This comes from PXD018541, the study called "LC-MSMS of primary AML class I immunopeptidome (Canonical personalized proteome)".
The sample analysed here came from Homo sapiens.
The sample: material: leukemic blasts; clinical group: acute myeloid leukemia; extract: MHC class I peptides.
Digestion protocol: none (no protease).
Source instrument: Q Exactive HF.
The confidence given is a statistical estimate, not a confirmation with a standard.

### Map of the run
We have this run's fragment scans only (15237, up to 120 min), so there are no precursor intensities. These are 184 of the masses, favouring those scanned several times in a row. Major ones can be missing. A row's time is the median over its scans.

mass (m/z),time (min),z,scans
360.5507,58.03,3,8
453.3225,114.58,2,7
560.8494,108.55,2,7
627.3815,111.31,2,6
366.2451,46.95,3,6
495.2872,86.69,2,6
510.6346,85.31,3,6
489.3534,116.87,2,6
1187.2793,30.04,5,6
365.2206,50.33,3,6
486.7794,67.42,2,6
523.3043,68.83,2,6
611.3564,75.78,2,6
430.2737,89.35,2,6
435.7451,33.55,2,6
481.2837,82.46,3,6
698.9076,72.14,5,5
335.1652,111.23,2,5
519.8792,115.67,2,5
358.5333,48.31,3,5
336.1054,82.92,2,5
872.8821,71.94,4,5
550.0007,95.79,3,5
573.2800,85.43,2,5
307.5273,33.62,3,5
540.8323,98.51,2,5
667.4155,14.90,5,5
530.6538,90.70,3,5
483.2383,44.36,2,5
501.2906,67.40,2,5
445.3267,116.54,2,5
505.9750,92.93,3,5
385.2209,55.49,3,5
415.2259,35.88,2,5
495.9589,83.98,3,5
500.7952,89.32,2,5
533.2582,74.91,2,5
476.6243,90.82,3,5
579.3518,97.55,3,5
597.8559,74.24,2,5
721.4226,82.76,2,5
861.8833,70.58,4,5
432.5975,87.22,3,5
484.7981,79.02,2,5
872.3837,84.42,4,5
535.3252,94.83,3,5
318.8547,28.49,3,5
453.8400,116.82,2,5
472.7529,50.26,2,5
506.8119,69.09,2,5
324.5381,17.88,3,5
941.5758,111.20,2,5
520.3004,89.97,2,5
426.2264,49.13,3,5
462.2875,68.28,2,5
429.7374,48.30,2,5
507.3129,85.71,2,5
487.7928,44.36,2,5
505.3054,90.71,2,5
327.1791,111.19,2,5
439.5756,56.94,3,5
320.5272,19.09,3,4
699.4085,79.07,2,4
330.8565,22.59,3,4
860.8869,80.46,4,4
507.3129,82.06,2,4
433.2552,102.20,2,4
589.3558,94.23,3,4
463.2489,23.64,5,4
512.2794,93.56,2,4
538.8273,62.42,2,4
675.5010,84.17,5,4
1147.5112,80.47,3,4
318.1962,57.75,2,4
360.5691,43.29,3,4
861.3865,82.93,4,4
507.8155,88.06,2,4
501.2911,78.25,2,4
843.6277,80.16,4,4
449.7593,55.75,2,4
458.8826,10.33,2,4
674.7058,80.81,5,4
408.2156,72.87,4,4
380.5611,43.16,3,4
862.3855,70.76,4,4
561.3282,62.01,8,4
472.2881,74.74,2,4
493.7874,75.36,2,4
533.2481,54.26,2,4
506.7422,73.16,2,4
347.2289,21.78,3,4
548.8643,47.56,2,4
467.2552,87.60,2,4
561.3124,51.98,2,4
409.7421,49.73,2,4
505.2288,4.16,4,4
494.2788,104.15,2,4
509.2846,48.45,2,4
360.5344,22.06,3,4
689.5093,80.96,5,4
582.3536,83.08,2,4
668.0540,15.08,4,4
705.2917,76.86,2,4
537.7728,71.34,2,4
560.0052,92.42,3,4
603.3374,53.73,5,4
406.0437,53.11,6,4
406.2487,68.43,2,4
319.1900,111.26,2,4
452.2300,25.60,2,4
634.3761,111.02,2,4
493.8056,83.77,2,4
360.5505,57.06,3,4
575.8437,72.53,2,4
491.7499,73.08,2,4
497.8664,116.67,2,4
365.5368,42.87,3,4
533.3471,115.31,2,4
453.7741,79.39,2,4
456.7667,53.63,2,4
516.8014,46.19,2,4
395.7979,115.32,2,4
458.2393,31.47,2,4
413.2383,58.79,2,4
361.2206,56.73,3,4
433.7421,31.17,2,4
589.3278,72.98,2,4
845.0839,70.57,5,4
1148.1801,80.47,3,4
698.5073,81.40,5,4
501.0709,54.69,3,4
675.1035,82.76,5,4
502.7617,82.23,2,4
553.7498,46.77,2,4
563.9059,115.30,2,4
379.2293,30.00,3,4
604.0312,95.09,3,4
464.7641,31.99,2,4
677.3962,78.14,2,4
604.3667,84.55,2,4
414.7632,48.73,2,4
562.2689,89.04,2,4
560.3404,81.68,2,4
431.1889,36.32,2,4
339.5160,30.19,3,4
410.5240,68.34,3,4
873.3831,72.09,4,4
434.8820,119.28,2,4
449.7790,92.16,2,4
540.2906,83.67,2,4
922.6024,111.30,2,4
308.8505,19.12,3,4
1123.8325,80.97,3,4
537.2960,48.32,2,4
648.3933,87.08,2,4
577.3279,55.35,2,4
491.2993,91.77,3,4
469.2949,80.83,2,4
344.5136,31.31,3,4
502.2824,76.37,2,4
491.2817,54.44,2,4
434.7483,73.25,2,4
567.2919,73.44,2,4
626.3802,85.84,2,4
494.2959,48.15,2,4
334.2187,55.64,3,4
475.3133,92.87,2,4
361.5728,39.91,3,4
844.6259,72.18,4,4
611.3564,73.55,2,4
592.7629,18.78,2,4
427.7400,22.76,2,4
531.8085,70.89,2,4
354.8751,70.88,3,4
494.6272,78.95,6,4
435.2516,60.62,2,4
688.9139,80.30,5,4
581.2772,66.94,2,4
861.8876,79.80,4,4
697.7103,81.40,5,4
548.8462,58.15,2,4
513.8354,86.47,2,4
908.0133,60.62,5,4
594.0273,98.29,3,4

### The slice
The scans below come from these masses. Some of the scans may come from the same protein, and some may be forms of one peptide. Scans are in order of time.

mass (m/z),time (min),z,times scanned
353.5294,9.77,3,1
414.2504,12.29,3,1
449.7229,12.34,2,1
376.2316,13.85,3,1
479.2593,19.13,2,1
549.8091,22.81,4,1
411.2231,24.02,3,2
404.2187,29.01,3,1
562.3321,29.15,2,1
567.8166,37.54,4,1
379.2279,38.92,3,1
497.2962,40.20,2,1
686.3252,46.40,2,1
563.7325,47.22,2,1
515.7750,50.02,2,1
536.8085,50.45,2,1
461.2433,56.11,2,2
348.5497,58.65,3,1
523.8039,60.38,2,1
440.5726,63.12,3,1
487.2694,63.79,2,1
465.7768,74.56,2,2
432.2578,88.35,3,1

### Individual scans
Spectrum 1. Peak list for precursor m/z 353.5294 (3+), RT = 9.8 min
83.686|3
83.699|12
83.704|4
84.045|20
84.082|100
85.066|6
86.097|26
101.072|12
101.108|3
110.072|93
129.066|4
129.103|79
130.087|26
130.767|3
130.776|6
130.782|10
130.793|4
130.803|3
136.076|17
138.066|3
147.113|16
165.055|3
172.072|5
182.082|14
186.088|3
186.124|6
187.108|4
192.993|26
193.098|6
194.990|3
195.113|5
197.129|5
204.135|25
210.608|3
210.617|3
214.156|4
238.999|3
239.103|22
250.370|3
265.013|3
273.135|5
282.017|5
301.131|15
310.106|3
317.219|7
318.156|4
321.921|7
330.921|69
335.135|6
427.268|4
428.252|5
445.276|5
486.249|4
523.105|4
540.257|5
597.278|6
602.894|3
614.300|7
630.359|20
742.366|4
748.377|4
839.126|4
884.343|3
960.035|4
Identified fragments:
84.045 → imm. Q-NH3
84.082 → imm. K-NH3
86.097 → imm. L/I
101.072 → imm. Q
101.108 → imm. K
110.072 → imm. H
129.103 → y1-H2O
130.087 → y1-NH3
136.076 → imm. Y
147.113 → y1
186.124 → y2-H2O
187.108 → y2-NH3
204.135 → y2
273.135 → a2
301.131 → b2
317.219 → y3
427.268 → y4-H2O
428.252 → y4-NH3
445.276 → y4
486.249 → b4
597.278 → b5-NH3
614.300 → b5
630.359 → y6
742.366 → b6
Best match: HYKGQQIGK
Probability: 0.99

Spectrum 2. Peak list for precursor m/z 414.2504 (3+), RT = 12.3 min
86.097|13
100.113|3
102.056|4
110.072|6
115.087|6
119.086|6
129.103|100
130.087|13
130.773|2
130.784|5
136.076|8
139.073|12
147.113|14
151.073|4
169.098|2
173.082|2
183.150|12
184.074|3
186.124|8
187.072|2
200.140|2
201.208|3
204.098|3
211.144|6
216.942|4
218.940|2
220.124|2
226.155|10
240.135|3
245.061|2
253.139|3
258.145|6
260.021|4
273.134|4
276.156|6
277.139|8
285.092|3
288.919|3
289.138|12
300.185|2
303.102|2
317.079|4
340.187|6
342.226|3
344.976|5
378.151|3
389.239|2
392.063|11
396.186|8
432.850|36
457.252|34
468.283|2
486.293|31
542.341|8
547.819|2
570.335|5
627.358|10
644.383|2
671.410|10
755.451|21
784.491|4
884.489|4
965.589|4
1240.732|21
Identified fragments:
86.097 → imm. L/I
102.056 → imm. E
129.103 → y1-H2O
130.087 → y1-NH3
147.113 → y1
220.124 → b4-H2O²⁺
258.145 → y2-H2O
276.156 → y2
340.187 → int. PIE
342.226 → b3
389.239 → y3
457.252 → b4
468.283 → y4-H2O
486.293 → y4
542.341 → a5
547.819 → b10²⁺
570.335 → b5
627.358 → b6
671.410 → y6
755.451 → b7
784.491 → y7
965.589 → b9
1240.732 → parent
Best match: RGKDIGKPIEK
Probability: 0.99

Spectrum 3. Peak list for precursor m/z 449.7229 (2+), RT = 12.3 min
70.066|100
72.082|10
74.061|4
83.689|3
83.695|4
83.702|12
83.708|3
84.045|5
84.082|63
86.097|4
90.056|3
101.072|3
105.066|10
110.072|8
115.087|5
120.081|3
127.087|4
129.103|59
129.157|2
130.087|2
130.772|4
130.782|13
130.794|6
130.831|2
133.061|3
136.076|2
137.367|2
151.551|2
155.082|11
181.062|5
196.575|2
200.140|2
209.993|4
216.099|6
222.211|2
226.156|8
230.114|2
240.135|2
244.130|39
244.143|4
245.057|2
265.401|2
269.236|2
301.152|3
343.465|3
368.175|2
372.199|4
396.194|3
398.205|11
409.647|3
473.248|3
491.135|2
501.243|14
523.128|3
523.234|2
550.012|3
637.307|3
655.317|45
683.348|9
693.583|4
Identified fragments:
70.066 → imm. P
84.045 → imm. E-H2O
90.056 → y1
101.072 → imm. Q
127.087 → int. PG-CO
155.082 → int. PG
216.099 → b2
244.130 → y3
301.152 → y4
368.175 → b7-NH3²⁺
372.199 → b3
396.194 → b8-H2O²⁺
398.205 → y5
473.248 → a4
501.243 → b4
637.307 → b6-H2O
655.317 → b6
683.348 → y7
Best match: SQREPGPGA
Probability: 0.99

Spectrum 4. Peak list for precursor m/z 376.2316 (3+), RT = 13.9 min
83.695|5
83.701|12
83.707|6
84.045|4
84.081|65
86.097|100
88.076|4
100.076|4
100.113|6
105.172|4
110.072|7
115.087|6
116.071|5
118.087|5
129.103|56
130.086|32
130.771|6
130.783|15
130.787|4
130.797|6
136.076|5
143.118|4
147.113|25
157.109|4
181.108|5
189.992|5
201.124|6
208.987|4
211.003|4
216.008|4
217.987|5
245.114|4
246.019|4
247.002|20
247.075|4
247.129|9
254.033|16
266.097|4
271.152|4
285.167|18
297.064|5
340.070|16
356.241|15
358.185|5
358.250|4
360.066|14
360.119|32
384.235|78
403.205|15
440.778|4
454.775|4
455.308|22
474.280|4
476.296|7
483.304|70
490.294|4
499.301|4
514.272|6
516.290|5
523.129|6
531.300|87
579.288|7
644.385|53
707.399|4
Identified fragments:
84.045 → imm. Q-NH3
84.081 → imm. K-NH3
86.097 → imm. L/I
129.103 → y1-H2O
130.086 → y1-NH3
147.113 → y1
271.152 → int. RN
285.167 → b2
356.241 → a3
384.235 → b3
455.308 → a4
474.280 → y4
483.304 → b4
514.272 → y5-NH3
531.300 → y5
644.385 → y6
Best match: RQVVIGGRNK
Probability: 0.99

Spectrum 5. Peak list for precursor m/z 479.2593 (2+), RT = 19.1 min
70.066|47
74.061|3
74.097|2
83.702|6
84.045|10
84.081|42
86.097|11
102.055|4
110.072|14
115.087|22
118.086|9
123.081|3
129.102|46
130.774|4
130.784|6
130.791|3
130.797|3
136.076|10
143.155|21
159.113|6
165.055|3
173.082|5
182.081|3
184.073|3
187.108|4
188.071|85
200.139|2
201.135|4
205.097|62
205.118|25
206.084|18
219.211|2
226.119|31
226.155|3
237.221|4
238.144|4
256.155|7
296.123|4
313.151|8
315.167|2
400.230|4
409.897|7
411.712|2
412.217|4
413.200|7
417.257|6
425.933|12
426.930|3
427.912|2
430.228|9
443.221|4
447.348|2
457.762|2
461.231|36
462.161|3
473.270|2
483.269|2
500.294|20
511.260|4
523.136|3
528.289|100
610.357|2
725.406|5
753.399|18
Identified fragments:
70.066 → imm. P
84.045 → imm. Q-NH3
118.086 → y1
187.108 → y2-H2O
205.118 → y2
313.151 → int. PQS
315.167 → y3-H2O
400.230 → b4
411.712 → b8-H2O²⁺
412.217 → y4-H2O
413.200 → y4-NH3
430.228 → y4
500.294 → a5
511.260 → b5-NH3
528.289 → b5
725.406 → a7
753.399 → b7
Best match: RVSGQPQSV
Probability: 0.99

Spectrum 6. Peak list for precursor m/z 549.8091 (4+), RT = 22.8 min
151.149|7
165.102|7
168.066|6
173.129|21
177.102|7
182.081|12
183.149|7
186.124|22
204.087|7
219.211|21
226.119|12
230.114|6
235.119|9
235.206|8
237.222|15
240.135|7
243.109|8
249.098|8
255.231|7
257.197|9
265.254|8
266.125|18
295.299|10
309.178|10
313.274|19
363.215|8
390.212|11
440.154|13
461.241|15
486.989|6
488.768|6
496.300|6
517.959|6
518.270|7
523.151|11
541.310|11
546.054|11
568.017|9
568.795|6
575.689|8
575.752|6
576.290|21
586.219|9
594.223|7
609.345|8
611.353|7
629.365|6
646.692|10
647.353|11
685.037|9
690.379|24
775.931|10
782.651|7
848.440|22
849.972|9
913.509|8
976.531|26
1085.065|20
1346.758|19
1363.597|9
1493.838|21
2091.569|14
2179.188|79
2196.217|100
Identified fragments:
177.102 → b3-H2O²⁺
226.119 → b2-NH3
390.212 → y3
488.768 → y8²⁺
576.290 → y4
609.345 → y16³⁺
775.931 → y14²⁺
848.440 → y7
913.509 → y16²⁺
976.531 → y8
1346.758 → y12
1493.838 → y13
2196.217 → parent
Best match: KNQKFGFGGKKKGSKWNTR
Probability: 0.90

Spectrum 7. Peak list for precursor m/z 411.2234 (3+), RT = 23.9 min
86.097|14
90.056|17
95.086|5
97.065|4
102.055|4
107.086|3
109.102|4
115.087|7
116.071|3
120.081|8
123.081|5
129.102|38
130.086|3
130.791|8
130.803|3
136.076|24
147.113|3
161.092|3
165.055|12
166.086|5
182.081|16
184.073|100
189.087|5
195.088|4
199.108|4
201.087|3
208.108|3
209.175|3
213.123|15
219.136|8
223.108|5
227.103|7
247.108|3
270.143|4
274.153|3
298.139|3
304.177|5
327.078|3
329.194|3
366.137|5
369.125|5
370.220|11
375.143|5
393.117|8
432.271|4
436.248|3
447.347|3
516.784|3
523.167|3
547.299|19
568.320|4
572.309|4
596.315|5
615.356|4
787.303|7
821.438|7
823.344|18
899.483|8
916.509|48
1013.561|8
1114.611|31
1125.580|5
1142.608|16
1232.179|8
Identified fragments:
90.056 → y1
102.055 → imm. E
120.081 → imm. F
201.087 → y2-H2O
274.153 → b4²⁺
298.139 → y3-H2O
304.177 → b2
370.220 → int. VRN
432.271 → b3
547.299 → b4
899.483 → b7-NH3
916.509 → b7
1013.561 → b8
1114.611 → a9
1125.580 → b9-NH3
1142.608 → b9
Best match: RFKDVRNPEA
Probability: 0.99

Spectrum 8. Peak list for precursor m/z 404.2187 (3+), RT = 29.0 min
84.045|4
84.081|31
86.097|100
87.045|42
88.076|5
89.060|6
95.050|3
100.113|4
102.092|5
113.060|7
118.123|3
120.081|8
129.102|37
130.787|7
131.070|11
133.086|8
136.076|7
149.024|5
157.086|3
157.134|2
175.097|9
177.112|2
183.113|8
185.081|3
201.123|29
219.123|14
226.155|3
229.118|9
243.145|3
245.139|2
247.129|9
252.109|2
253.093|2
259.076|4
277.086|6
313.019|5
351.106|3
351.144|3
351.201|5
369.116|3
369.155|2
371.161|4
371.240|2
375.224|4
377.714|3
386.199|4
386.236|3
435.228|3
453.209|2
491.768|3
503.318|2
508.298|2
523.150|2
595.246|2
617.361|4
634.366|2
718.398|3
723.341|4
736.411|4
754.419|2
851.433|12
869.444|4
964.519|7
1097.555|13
Identified fragments:
84.081 → imm. K-NH3
86.097 → imm. L/I
201.123 → a2
229.118 → b2
243.145 → int. NK
247.129 → y2
252.109 → int. HN
253.093 → int. DH
371.240 → int. NKK
375.224 → y3
377.714 → y6²⁺
435.228 → y7²⁺
491.768 → y8²⁺
503.318 → y4
508.298 → int. HNKK
617.361 → y5
736.411 → y6-H2O
754.419 → y6
851.433 → y7-H2O
869.444 → y7
964.519 → b8
1097.555 → y9
Best match: LDIDHNKKID
Probability: 0.99

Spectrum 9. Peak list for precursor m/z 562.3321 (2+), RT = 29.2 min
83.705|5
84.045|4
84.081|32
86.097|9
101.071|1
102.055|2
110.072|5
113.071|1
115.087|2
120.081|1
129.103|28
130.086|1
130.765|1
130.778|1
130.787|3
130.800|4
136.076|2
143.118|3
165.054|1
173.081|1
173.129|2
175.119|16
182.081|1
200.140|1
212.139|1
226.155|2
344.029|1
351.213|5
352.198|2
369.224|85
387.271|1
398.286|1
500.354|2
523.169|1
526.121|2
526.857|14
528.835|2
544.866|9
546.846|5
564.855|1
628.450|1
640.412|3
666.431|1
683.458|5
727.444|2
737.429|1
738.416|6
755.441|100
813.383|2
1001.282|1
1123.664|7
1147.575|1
Identified fragments:
84.045 → imm. E-H2O
84.081 → imm. K-NH3
86.097 → imm. L/I
102.055 → imm. E
175.119 → y1
351.213 → y3-H2O
352.198 → y3-NH3
369.224 → y3
398.286 → b3
640.412 → b5
727.444 → a6
737.429 → b6-H2O
738.416 → b6-NH3
755.441 → b6
1123.664 → parent
Best match: KIRIEDPPR
Probability: 0.98

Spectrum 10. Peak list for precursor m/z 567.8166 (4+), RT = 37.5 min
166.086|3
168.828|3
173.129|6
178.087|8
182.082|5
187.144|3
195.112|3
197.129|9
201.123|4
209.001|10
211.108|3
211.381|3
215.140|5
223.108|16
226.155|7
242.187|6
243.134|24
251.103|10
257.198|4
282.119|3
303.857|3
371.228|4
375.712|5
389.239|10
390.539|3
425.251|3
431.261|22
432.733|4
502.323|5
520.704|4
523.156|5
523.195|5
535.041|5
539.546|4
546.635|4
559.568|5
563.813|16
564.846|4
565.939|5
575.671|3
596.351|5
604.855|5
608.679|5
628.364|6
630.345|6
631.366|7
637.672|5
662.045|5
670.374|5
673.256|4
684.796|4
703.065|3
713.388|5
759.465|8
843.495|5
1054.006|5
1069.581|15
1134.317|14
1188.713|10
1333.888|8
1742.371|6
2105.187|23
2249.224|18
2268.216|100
Identified fragments:
223.108 → a2
243.134 → y2-H2O
251.103 → b2
371.228 → y3-H2O
375.712 → b6²⁺
389.239 → y3
432.733 → b7²⁺
502.323 → y4
546.635 → b14³⁺
631.366 → y5
759.465 → y6
1188.713 → y10
2105.187 → y18
Best match: YSKKDKNTDTLSKKELKEL
Probability: 0.99

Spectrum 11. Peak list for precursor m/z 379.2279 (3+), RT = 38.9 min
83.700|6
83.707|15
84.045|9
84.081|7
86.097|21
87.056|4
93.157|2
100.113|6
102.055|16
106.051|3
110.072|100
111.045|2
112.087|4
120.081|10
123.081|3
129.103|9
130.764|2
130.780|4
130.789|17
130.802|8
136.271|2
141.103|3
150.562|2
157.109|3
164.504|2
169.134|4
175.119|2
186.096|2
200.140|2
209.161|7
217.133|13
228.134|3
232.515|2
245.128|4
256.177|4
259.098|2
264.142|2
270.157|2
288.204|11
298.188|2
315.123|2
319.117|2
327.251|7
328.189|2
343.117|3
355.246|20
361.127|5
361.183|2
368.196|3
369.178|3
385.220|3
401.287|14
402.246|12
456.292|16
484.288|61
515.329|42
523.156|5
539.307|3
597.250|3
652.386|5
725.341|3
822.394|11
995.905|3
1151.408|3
Identified fragments:
84.045 → imm. E-H2O
86.097 → imm. L/I
87.056 → imm. N
102.055 → imm. E
110.072 → imm. H
112.087 → imm. R-NH3
120.081 → b2-NH3²⁺
200.140 → int. NI-CO
228.134 → int. NI
256.177 → b2
288.204 → y2
327.251 → a3
328.189 → int. VVE
355.246 → b3
368.196 → b6²⁺
401.287 → y3
456.292 → a4
484.288 → b4
515.329 → y4
652.386 → y5
Best match: RVVEHNIRI
Probability: 0.99

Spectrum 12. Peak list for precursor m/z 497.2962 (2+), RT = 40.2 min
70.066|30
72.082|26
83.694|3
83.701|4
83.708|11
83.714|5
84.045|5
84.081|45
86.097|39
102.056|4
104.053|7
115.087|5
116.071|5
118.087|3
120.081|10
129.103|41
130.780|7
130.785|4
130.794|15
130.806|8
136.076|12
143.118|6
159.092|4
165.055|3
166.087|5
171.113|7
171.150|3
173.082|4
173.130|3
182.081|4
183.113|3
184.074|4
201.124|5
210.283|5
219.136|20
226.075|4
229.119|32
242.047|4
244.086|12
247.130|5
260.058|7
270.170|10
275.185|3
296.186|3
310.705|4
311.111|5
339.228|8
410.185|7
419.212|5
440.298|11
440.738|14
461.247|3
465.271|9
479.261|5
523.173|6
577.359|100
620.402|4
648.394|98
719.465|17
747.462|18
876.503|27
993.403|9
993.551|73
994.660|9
Identified fragments:
72.082 → imm. V
84.045 → imm. E-H2O
86.097 → imm. L/I
102.056 → imm. E
118.087 → y1
143.118 → int. VA-CO
171.113 → int. VA
229.119 → y2-H2O
247.130 → y2
440.298 → b4
577.359 → b5
620.402 → a6
648.394 → b6
719.465 → a7
747.462 → b7
876.503 → b8
Best match: RIVAHAVEV
Probability: 0.99

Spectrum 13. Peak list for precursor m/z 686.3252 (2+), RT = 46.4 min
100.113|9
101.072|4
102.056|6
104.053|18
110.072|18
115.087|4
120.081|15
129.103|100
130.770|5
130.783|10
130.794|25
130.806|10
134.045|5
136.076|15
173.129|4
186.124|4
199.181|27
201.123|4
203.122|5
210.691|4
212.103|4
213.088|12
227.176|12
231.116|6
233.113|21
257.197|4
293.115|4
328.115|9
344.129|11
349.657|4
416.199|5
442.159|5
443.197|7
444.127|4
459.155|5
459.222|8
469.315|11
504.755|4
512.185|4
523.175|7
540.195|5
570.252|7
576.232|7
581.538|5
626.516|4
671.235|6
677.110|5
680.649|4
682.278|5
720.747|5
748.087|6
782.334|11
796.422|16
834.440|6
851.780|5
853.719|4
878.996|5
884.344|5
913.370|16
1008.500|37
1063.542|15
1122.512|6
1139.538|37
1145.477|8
Identified fragments:
104.053 → imm. M
134.045 → y1
199.181 → a2
227.176 → b2
233.113 → y2
328.115 → int. PDD
344.129 → int. PDM
442.159 → int. NPDD
443.197 → int. PDMV
459.155 → int. DPDM
469.315 → b4
504.755 → b9²⁺
540.195 → int. PDDPD
576.232 → y5
671.235 → int. PDDPDM
796.422 → b7
1008.500 → b9
1122.512 → b10-NH3
1139.538 → b10
1145.477 → y10
Best match: ILKNPDDPDMVD
Probability: 0.99

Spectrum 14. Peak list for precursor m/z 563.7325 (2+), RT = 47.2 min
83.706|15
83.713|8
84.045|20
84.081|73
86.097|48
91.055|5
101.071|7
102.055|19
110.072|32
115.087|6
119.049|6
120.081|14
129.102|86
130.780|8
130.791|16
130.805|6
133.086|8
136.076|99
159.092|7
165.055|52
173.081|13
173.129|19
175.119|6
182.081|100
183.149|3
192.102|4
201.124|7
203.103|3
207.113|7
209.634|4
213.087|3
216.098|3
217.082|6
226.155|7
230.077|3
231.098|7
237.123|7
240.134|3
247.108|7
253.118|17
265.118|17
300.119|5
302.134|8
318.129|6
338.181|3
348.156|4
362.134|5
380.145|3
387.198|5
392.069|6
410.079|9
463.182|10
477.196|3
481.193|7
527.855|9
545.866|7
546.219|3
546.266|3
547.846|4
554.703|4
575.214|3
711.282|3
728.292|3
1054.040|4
Identified fragments:
84.045 → imm. E-H2O
102.055 → imm. E
136.076 → imm. Y
182.081 → y1
237.123 → a2
247.108 → b2-H2O
253.118 → y2
265.118 → b2
300.119 → int. TDT-H2O
302.134 → int. TEA
318.129 → int. TDT
362.134 → b3-H2O
380.145 → b3
463.182 → b4-H2O
481.193 → b4
Best match: YTDTYTEAY
Probability: 0.90

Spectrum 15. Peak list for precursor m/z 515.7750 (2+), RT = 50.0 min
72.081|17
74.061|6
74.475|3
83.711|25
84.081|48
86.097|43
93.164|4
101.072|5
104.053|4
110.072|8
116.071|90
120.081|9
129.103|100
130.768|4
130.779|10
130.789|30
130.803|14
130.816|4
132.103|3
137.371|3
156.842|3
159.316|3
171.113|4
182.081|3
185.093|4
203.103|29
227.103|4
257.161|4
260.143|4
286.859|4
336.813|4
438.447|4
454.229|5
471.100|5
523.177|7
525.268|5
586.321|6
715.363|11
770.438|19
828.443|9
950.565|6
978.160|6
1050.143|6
Identified fragments:
74.061 → imm. T
84.081 → imm. K-NH3
86.097 → imm. L/I
101.072 → imm. Q
116.071 → y1
185.093 → y2-H2O
203.103 → y2
257.161 → b2
586.321 → b5
715.363 → b6
828.443 → b7
Best match: KQTDLELSP
Probability: 0.99

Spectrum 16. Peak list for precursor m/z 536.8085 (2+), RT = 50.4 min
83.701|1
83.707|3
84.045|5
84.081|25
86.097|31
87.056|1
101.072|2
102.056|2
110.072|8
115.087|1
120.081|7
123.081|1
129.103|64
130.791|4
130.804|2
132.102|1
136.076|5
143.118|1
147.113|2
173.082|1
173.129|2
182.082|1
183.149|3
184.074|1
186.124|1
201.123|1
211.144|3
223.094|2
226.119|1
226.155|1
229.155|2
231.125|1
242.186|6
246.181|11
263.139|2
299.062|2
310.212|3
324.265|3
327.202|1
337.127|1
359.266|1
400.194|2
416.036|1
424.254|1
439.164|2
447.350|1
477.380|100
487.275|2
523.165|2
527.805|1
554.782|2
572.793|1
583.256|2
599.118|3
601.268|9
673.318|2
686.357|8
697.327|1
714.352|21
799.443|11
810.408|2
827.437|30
Identified fragments:
84.045 → imm. Q-NH3
84.081 → imm. K-NH3
86.097 → imm. L/I
87.056 → imm. N
101.072 → imm. Q
229.155 → y2-NH3
246.181 → y2
359.266 → y3
400.194 → b3
527.805 → parent-H2O²⁺
583.256 → b5-H2O
601.268 → b5
686.357 → a6
697.327 → b6-NH3
714.352 → b6
799.443 → a7
810.408 → b7-NH3
827.437 → b7
Best match: RQDNSILKV
Probability: 0.98

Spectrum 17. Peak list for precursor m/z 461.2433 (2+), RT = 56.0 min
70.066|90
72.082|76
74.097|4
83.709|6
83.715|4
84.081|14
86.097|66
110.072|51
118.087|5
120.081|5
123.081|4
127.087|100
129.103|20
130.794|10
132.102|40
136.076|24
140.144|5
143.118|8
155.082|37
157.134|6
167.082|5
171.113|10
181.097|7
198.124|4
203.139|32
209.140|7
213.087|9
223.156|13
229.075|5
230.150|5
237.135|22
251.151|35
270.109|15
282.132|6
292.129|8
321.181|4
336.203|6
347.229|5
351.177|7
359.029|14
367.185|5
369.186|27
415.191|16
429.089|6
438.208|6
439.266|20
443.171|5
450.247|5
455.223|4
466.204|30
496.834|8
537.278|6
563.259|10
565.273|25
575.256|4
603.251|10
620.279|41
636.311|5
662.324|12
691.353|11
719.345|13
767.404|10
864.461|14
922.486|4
Identified fragments:
70.066 → imm. P
72.082 → imm. V
86.097 → imm. L/I
110.072 → imm. H
127.087 → a2
132.102 → y1
143.118 → int. VA-CO
155.082 → b2
171.113 → int. VA
203.139 → y2
209.140 → int. VH-CO
213.087 → int. PD
237.135 → int. VH
270.109 → b3
336.203 → int. VHV
351.177 → int. NVH
439.266 → y4
450.247 → int. NVHV
466.204 → int. DNVH
563.259 → int. PDNVH
603.251 → b6-NH3
620.279 → b6
662.324 → int. PDNVHV
691.353 → a7
719.345 → b7
767.404 → y7
864.461 → y8
Best match: GPDNVHVAL
Probability: 0.99

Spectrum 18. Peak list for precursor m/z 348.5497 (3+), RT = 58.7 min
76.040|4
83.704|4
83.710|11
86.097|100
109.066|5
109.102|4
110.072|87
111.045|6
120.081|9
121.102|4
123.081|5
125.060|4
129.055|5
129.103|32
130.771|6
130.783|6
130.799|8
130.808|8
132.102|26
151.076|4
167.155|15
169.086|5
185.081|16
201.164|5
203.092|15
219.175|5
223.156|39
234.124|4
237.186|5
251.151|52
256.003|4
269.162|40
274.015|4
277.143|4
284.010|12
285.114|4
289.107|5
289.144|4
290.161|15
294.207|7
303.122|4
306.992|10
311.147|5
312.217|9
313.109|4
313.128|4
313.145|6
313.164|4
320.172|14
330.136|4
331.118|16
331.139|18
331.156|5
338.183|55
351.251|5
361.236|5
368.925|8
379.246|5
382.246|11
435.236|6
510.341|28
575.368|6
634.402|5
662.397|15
Identified fragments:
86.097 → imm. L/I
110.072 → imm. H
132.102 → y1
223.156 → a2
251.151 → b2
269.162 → y2
320.172 → b3-H2O
338.183 → b3
379.246 → int. KLH
382.246 → y3
435.236 → b4
510.341 → y4
575.368 → int. PVKLH
634.402 → a6
662.397 → b6
Best match: HISPVKLHL
Probability: 0.99

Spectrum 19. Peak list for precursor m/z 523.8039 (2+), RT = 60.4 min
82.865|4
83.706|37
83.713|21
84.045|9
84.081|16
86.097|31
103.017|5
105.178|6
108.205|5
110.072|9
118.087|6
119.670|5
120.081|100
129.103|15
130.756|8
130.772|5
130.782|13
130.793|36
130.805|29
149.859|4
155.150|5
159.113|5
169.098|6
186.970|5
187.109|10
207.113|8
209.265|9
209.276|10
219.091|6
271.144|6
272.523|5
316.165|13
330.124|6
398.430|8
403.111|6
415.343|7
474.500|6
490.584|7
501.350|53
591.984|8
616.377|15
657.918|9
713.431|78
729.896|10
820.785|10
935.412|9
Identified fragments:
84.081 → imm. K-NH3
118.087 → y1
120.081 → imm. F
159.113 → a2
169.098 → b2-H2O
187.109 → b2
316.165 → b3-H2O
501.350 → y4
616.377 → y5
713.431 → y6
Best match: VSFPDVRKV
Probability: 0.99

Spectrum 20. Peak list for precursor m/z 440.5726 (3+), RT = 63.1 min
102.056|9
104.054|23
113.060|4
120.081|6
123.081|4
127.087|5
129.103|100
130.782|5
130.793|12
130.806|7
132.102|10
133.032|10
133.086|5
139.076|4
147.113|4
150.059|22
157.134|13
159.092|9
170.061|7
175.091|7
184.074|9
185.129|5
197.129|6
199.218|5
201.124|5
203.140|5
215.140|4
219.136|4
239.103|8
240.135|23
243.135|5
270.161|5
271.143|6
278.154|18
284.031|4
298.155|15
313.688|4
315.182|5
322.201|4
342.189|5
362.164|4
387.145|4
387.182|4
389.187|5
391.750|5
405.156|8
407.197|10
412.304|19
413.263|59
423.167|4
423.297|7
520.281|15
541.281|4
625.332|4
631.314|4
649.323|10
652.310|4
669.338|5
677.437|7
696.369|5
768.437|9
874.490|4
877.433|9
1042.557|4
Identified fragments:
102.056 → imm. E
104.054 → imm. M
150.059 → y1
159.092 → imm. W
271.143 → b4-NH3²⁺
278.154 → y2
298.155 → b2-NH3
315.182 → b2
389.187 → y3-H2O
407.197 → y3
520.281 → y4
541.281 → b4-NH3
631.314 → y5-H2O
649.323 → y5
877.433 → y7
1042.557 → b8
Best match: KWKDIELEKM
Probability: 0.99

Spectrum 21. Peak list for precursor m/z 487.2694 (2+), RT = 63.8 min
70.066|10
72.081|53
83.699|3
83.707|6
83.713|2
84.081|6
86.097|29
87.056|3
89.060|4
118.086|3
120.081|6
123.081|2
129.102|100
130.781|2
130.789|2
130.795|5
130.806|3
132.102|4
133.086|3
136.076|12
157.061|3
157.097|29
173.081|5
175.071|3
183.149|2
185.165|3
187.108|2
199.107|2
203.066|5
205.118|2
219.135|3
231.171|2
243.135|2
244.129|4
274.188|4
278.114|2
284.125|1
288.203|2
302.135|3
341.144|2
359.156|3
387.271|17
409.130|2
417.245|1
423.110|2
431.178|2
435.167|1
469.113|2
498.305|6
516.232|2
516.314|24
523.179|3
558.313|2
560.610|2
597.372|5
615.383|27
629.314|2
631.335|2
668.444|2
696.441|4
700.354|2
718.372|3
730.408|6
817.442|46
Identified fragments:
72.081 → imm. V
86.097 → imm. L/I
118.086 → y1
129.102 → a2
157.097 → b2
175.071 → int. SD-CO
187.108 → int. VS
203.066 → int. SD
243.135 → int. EL
244.129 → b3
274.188 → y2
284.125 → int. VSD-H2O
302.135 → int. VSD
341.144 → b4-H2O
359.156 → b4
387.271 → y3
431.178 → int. SDVE
498.305 → y4-H2O
516.314 → y4
597.372 → y5-H2O
615.383 → y5
700.354 → b7
730.408 → y6
817.442 → y7
Best match: GVSDVELRV
Probability: 0.99

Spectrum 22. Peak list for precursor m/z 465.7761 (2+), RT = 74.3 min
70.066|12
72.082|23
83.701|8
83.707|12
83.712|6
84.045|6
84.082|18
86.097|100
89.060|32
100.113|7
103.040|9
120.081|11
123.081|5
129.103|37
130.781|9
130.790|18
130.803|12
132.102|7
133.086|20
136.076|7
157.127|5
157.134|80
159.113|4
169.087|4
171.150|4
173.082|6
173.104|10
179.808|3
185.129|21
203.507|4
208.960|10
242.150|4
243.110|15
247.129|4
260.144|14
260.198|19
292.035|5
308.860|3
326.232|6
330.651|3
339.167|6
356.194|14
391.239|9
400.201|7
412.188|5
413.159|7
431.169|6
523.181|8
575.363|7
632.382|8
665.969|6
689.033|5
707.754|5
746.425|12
Identified fragments:
84.082 → imm. K-NH3
86.097 → imm. L/I
132.102 → y1
157.134 → a2
185.129 → b2
242.150 → int. GAI
243.110 → int. NGA
260.144 → int. MK
260.198 → y2
339.167 → b4-NH3
356.194 → b4
391.239 → y3
575.363 → y5
632.382 → y6
746.425 → y7
Best match: ALNGAIMKI
Probability: 0.99

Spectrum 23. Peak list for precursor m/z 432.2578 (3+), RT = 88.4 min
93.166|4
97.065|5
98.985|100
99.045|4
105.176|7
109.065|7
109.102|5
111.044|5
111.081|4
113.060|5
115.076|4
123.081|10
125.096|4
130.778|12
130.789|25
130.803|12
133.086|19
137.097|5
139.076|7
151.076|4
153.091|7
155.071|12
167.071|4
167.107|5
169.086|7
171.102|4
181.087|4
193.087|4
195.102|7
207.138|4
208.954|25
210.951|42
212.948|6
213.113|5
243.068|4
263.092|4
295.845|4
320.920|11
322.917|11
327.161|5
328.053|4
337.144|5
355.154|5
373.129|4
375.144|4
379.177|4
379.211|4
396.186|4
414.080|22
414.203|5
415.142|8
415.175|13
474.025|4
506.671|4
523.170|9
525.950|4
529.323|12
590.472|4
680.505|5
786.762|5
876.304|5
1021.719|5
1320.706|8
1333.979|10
Identified fragments: nothing assigned
Best match: unassigned

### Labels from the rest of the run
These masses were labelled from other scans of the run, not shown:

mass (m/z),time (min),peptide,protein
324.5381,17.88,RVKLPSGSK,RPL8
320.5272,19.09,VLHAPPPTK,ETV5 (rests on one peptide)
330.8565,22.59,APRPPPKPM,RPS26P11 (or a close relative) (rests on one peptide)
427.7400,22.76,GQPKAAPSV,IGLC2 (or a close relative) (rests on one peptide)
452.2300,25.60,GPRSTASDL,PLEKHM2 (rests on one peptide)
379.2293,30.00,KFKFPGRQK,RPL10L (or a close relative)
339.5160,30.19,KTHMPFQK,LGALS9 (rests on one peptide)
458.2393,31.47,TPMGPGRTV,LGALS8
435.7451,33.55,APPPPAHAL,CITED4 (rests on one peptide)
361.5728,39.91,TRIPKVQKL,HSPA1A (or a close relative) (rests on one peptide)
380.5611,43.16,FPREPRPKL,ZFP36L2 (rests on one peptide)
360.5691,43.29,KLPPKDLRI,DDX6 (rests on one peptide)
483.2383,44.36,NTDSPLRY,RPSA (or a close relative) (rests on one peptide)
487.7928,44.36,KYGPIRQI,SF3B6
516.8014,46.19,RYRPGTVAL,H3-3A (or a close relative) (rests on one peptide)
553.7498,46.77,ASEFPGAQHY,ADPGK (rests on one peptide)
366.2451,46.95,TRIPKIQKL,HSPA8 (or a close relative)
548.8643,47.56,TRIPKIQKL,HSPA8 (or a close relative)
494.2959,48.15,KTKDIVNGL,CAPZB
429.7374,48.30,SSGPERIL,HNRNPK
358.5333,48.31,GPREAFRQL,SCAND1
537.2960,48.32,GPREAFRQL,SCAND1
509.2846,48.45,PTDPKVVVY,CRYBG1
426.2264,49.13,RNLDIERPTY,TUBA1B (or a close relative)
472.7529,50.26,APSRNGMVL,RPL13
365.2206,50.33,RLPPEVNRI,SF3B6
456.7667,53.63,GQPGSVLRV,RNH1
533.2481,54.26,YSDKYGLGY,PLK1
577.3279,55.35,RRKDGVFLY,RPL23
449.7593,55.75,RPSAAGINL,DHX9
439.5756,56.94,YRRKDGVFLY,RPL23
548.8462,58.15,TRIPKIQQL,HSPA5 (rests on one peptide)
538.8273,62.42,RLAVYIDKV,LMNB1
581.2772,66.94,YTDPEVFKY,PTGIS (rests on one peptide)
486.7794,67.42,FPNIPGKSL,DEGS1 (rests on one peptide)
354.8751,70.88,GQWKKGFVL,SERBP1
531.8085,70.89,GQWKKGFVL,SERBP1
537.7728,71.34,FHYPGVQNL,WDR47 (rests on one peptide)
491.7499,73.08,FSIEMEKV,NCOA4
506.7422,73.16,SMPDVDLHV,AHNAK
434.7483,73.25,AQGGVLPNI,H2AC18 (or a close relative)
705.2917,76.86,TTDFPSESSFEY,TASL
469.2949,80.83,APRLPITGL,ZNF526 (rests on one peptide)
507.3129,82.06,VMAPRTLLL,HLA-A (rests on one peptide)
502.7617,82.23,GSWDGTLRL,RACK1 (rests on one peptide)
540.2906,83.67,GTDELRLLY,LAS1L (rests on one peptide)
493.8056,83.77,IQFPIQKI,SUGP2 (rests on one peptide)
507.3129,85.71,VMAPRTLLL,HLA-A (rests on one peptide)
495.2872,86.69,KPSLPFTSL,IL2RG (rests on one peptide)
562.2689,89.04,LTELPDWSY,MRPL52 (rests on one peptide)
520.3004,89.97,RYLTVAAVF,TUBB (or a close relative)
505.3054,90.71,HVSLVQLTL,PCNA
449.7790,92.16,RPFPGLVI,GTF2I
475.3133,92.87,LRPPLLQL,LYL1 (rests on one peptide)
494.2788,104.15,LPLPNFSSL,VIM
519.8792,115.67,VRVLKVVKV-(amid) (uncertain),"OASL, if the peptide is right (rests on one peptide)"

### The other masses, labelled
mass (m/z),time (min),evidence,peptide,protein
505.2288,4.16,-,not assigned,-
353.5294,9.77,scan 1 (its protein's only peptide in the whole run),HYKGQQIGK,RPL26L1 (or a close relative) (rests on one peptide)
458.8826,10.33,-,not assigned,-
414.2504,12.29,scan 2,RGKDIGKPIEK,EDF1
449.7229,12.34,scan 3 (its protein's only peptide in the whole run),SQREPGPGA,TRIP6 (rests on one peptide)
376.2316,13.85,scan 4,RQVVIGGRNK,SMC2
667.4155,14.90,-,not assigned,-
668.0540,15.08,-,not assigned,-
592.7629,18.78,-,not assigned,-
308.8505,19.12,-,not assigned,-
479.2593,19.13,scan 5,RVSGQPQSV,ARFGAP1
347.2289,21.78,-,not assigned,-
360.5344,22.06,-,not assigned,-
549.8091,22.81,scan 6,KNQKFGFGGKKKGSKWNTR,EBNA1BP2
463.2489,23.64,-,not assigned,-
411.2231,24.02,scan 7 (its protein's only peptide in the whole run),RFKDVRNPEA,CUEDC2 (rests on one peptide)
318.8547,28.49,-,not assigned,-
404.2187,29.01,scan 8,LDIDHNKKID,"FLG, a contaminant"
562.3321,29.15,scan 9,KIRIEDPPR,ACTR2
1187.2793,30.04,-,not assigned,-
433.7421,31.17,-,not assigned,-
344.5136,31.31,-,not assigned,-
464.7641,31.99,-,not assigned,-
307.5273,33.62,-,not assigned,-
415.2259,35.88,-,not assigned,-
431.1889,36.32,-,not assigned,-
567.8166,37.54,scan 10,YSKKDKNTDTLSKKELKEL,"FLG, a contaminant"
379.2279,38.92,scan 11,RVVEHNIRI,PSMD12
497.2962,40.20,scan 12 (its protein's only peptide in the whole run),RIVAHAVEV,CDCA5 (rests on one peptide)
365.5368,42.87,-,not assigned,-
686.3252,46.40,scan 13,ILKNPDDPDMVD,"FLG, a contaminant"
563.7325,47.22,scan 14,YTDTYTEAY,SON
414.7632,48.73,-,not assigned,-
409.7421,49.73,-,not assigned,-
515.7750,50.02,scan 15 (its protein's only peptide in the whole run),KQTDLELSP,SKA2 (rests on one peptide)
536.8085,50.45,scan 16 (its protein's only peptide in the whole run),RQDNSILKV,EEIG1 (or a close relative) (rests on one peptide)
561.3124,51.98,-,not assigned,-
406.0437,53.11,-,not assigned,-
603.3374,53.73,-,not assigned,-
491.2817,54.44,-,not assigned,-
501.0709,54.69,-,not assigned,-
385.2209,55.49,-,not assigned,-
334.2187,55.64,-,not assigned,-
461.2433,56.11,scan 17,GPDNVHVAL,SMC2
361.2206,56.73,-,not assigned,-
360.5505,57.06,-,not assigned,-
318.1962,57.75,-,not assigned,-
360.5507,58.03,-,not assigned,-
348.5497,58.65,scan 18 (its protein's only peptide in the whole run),HISPVKLHL,VPS13C (rests on one peptide)
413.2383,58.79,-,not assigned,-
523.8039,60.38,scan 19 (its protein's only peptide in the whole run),VSFPDVRKV,NEGR1 (rests on one peptide)
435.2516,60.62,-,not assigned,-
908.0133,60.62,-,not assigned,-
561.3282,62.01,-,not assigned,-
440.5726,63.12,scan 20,KWKDIELEKM,ARFGAP1
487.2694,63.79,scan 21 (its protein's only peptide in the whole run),GVSDVELRV,SNX27 (rests on one peptide)
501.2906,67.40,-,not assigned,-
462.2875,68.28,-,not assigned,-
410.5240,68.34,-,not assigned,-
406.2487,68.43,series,"likely a PEG-type polymer or detergent, in a series with steps of C2H4O",-
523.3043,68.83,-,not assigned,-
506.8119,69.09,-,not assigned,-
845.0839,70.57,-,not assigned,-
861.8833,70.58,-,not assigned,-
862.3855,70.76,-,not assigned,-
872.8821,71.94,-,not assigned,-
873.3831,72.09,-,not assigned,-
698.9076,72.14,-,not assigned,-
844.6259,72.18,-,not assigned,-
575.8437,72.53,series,"likely a PEG-type polymer or detergent, in a series with steps of C2H4O",-
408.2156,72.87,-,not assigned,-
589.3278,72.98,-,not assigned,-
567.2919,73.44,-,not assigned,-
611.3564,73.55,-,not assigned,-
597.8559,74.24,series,"likely a PEG-type polymer or detergent, in a series with steps of C2H4O",-
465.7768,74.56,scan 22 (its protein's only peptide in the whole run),ALNGAIMKI,HPGD (rests on one peptide)
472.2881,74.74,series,"likely a PEG-type polymer or detergent, in a series with steps of C2H4O",-
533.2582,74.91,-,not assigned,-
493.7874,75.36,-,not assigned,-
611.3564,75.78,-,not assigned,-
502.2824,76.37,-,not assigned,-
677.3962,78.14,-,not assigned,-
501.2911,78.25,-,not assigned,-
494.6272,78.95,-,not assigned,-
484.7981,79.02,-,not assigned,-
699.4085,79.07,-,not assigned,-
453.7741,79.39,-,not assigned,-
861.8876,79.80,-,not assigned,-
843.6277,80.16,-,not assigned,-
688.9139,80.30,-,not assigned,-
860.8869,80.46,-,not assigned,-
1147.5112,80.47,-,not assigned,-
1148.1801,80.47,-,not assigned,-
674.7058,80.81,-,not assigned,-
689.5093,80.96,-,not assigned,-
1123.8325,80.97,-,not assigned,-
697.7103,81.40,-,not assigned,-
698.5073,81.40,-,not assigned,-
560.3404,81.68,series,"likely a PEG-type polymer or detergent, in a series with steps of C2H4O",-
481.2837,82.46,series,"likely a PEG-type polymer or detergent, in a series with steps of C2H4O",-
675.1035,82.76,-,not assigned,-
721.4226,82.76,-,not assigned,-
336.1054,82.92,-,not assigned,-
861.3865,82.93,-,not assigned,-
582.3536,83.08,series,"likely a PEG-type polymer or detergent, in a series with steps of C2H4O",-
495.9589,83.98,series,"likely a PEG-type polymer or detergent, in a series with steps of C2H4O",-
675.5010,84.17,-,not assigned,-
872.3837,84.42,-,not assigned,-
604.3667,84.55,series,"likely a PEG-type polymer or detergent, in a series with steps of C2H4O",-
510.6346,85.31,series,"likely a PEG-type polymer or detergent, in a series with steps of C2H4O",-
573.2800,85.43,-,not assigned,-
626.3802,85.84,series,"likely a PEG-type polymer or detergent, in a series with steps of C2H4O",-
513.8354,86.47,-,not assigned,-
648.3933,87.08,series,"likely a PEG-type polymer or detergent, in a series with steps of C2H4O",-
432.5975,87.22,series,"likely a PEG-type polymer or detergent, in a series with steps of C2H4O",-
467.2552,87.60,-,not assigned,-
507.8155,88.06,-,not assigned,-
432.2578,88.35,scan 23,not assigned,-
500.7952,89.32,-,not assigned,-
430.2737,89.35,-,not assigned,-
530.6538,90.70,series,"likely a PEG-type polymer or detergent, in a series with steps of C2H4O",-
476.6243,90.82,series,"likely a PEG-type polymer or detergent, in a series with steps of C2H4O",-
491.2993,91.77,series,"likely a PEG-type polymer or detergent, in a series with steps of C2H4O",-
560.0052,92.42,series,"likely a PEG-type polymer or detergent, in a series with steps of C2H4O",-
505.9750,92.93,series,"likely a PEG-type polymer or detergent, in a series with steps of C2H4O",-
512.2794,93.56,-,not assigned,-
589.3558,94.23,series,"likely a PEG-type polymer or detergent, in a series with steps of C2H4O",-
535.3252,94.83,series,"likely a PEG-type polymer or detergent, in a series with steps of C2H4O",-
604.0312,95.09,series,"likely a PEG-type polymer or detergent, in a series with steps of C2H4O",-
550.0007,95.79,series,"likely a PEG-type polymer or detergent, in a series with steps of C2H4O",-
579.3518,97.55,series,"likely a PEG-type polymer or detergent, in a series with steps of C2H4O",-
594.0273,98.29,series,"likely a PEG-type polymer or detergent, in a series with steps of C2H4O",-
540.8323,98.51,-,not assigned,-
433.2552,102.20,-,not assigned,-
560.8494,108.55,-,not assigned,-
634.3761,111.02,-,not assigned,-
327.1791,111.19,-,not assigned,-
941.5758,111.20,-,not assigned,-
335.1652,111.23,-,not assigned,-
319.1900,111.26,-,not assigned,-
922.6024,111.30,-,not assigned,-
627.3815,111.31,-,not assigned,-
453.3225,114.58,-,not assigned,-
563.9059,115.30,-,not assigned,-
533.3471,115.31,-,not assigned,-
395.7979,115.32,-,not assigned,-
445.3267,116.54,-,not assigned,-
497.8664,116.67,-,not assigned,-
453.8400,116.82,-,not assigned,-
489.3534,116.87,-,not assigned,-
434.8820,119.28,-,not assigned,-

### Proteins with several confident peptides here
- Scans 4 and 17: 2 peptides of Structural maintenance of chromosomes protein 2 (SMC2, O95347). These scans cover residues 105-114 and 599-607 of its 1197 residues.
- Scans 5 and 20: 2 peptides of ADP-ribosylation factor GTPase-activating protein 1 (ARFGAP1, Q8N6T3). These scans cover residues 66-75 and 148-156 of its 406 residues.
- Scans 8, 10 and 13: 3 peptides of Filaggrin (FLG, P20930), a common contaminant. These scans cover residues 18-36, 44-55 and 61-70 of its 4061 residues.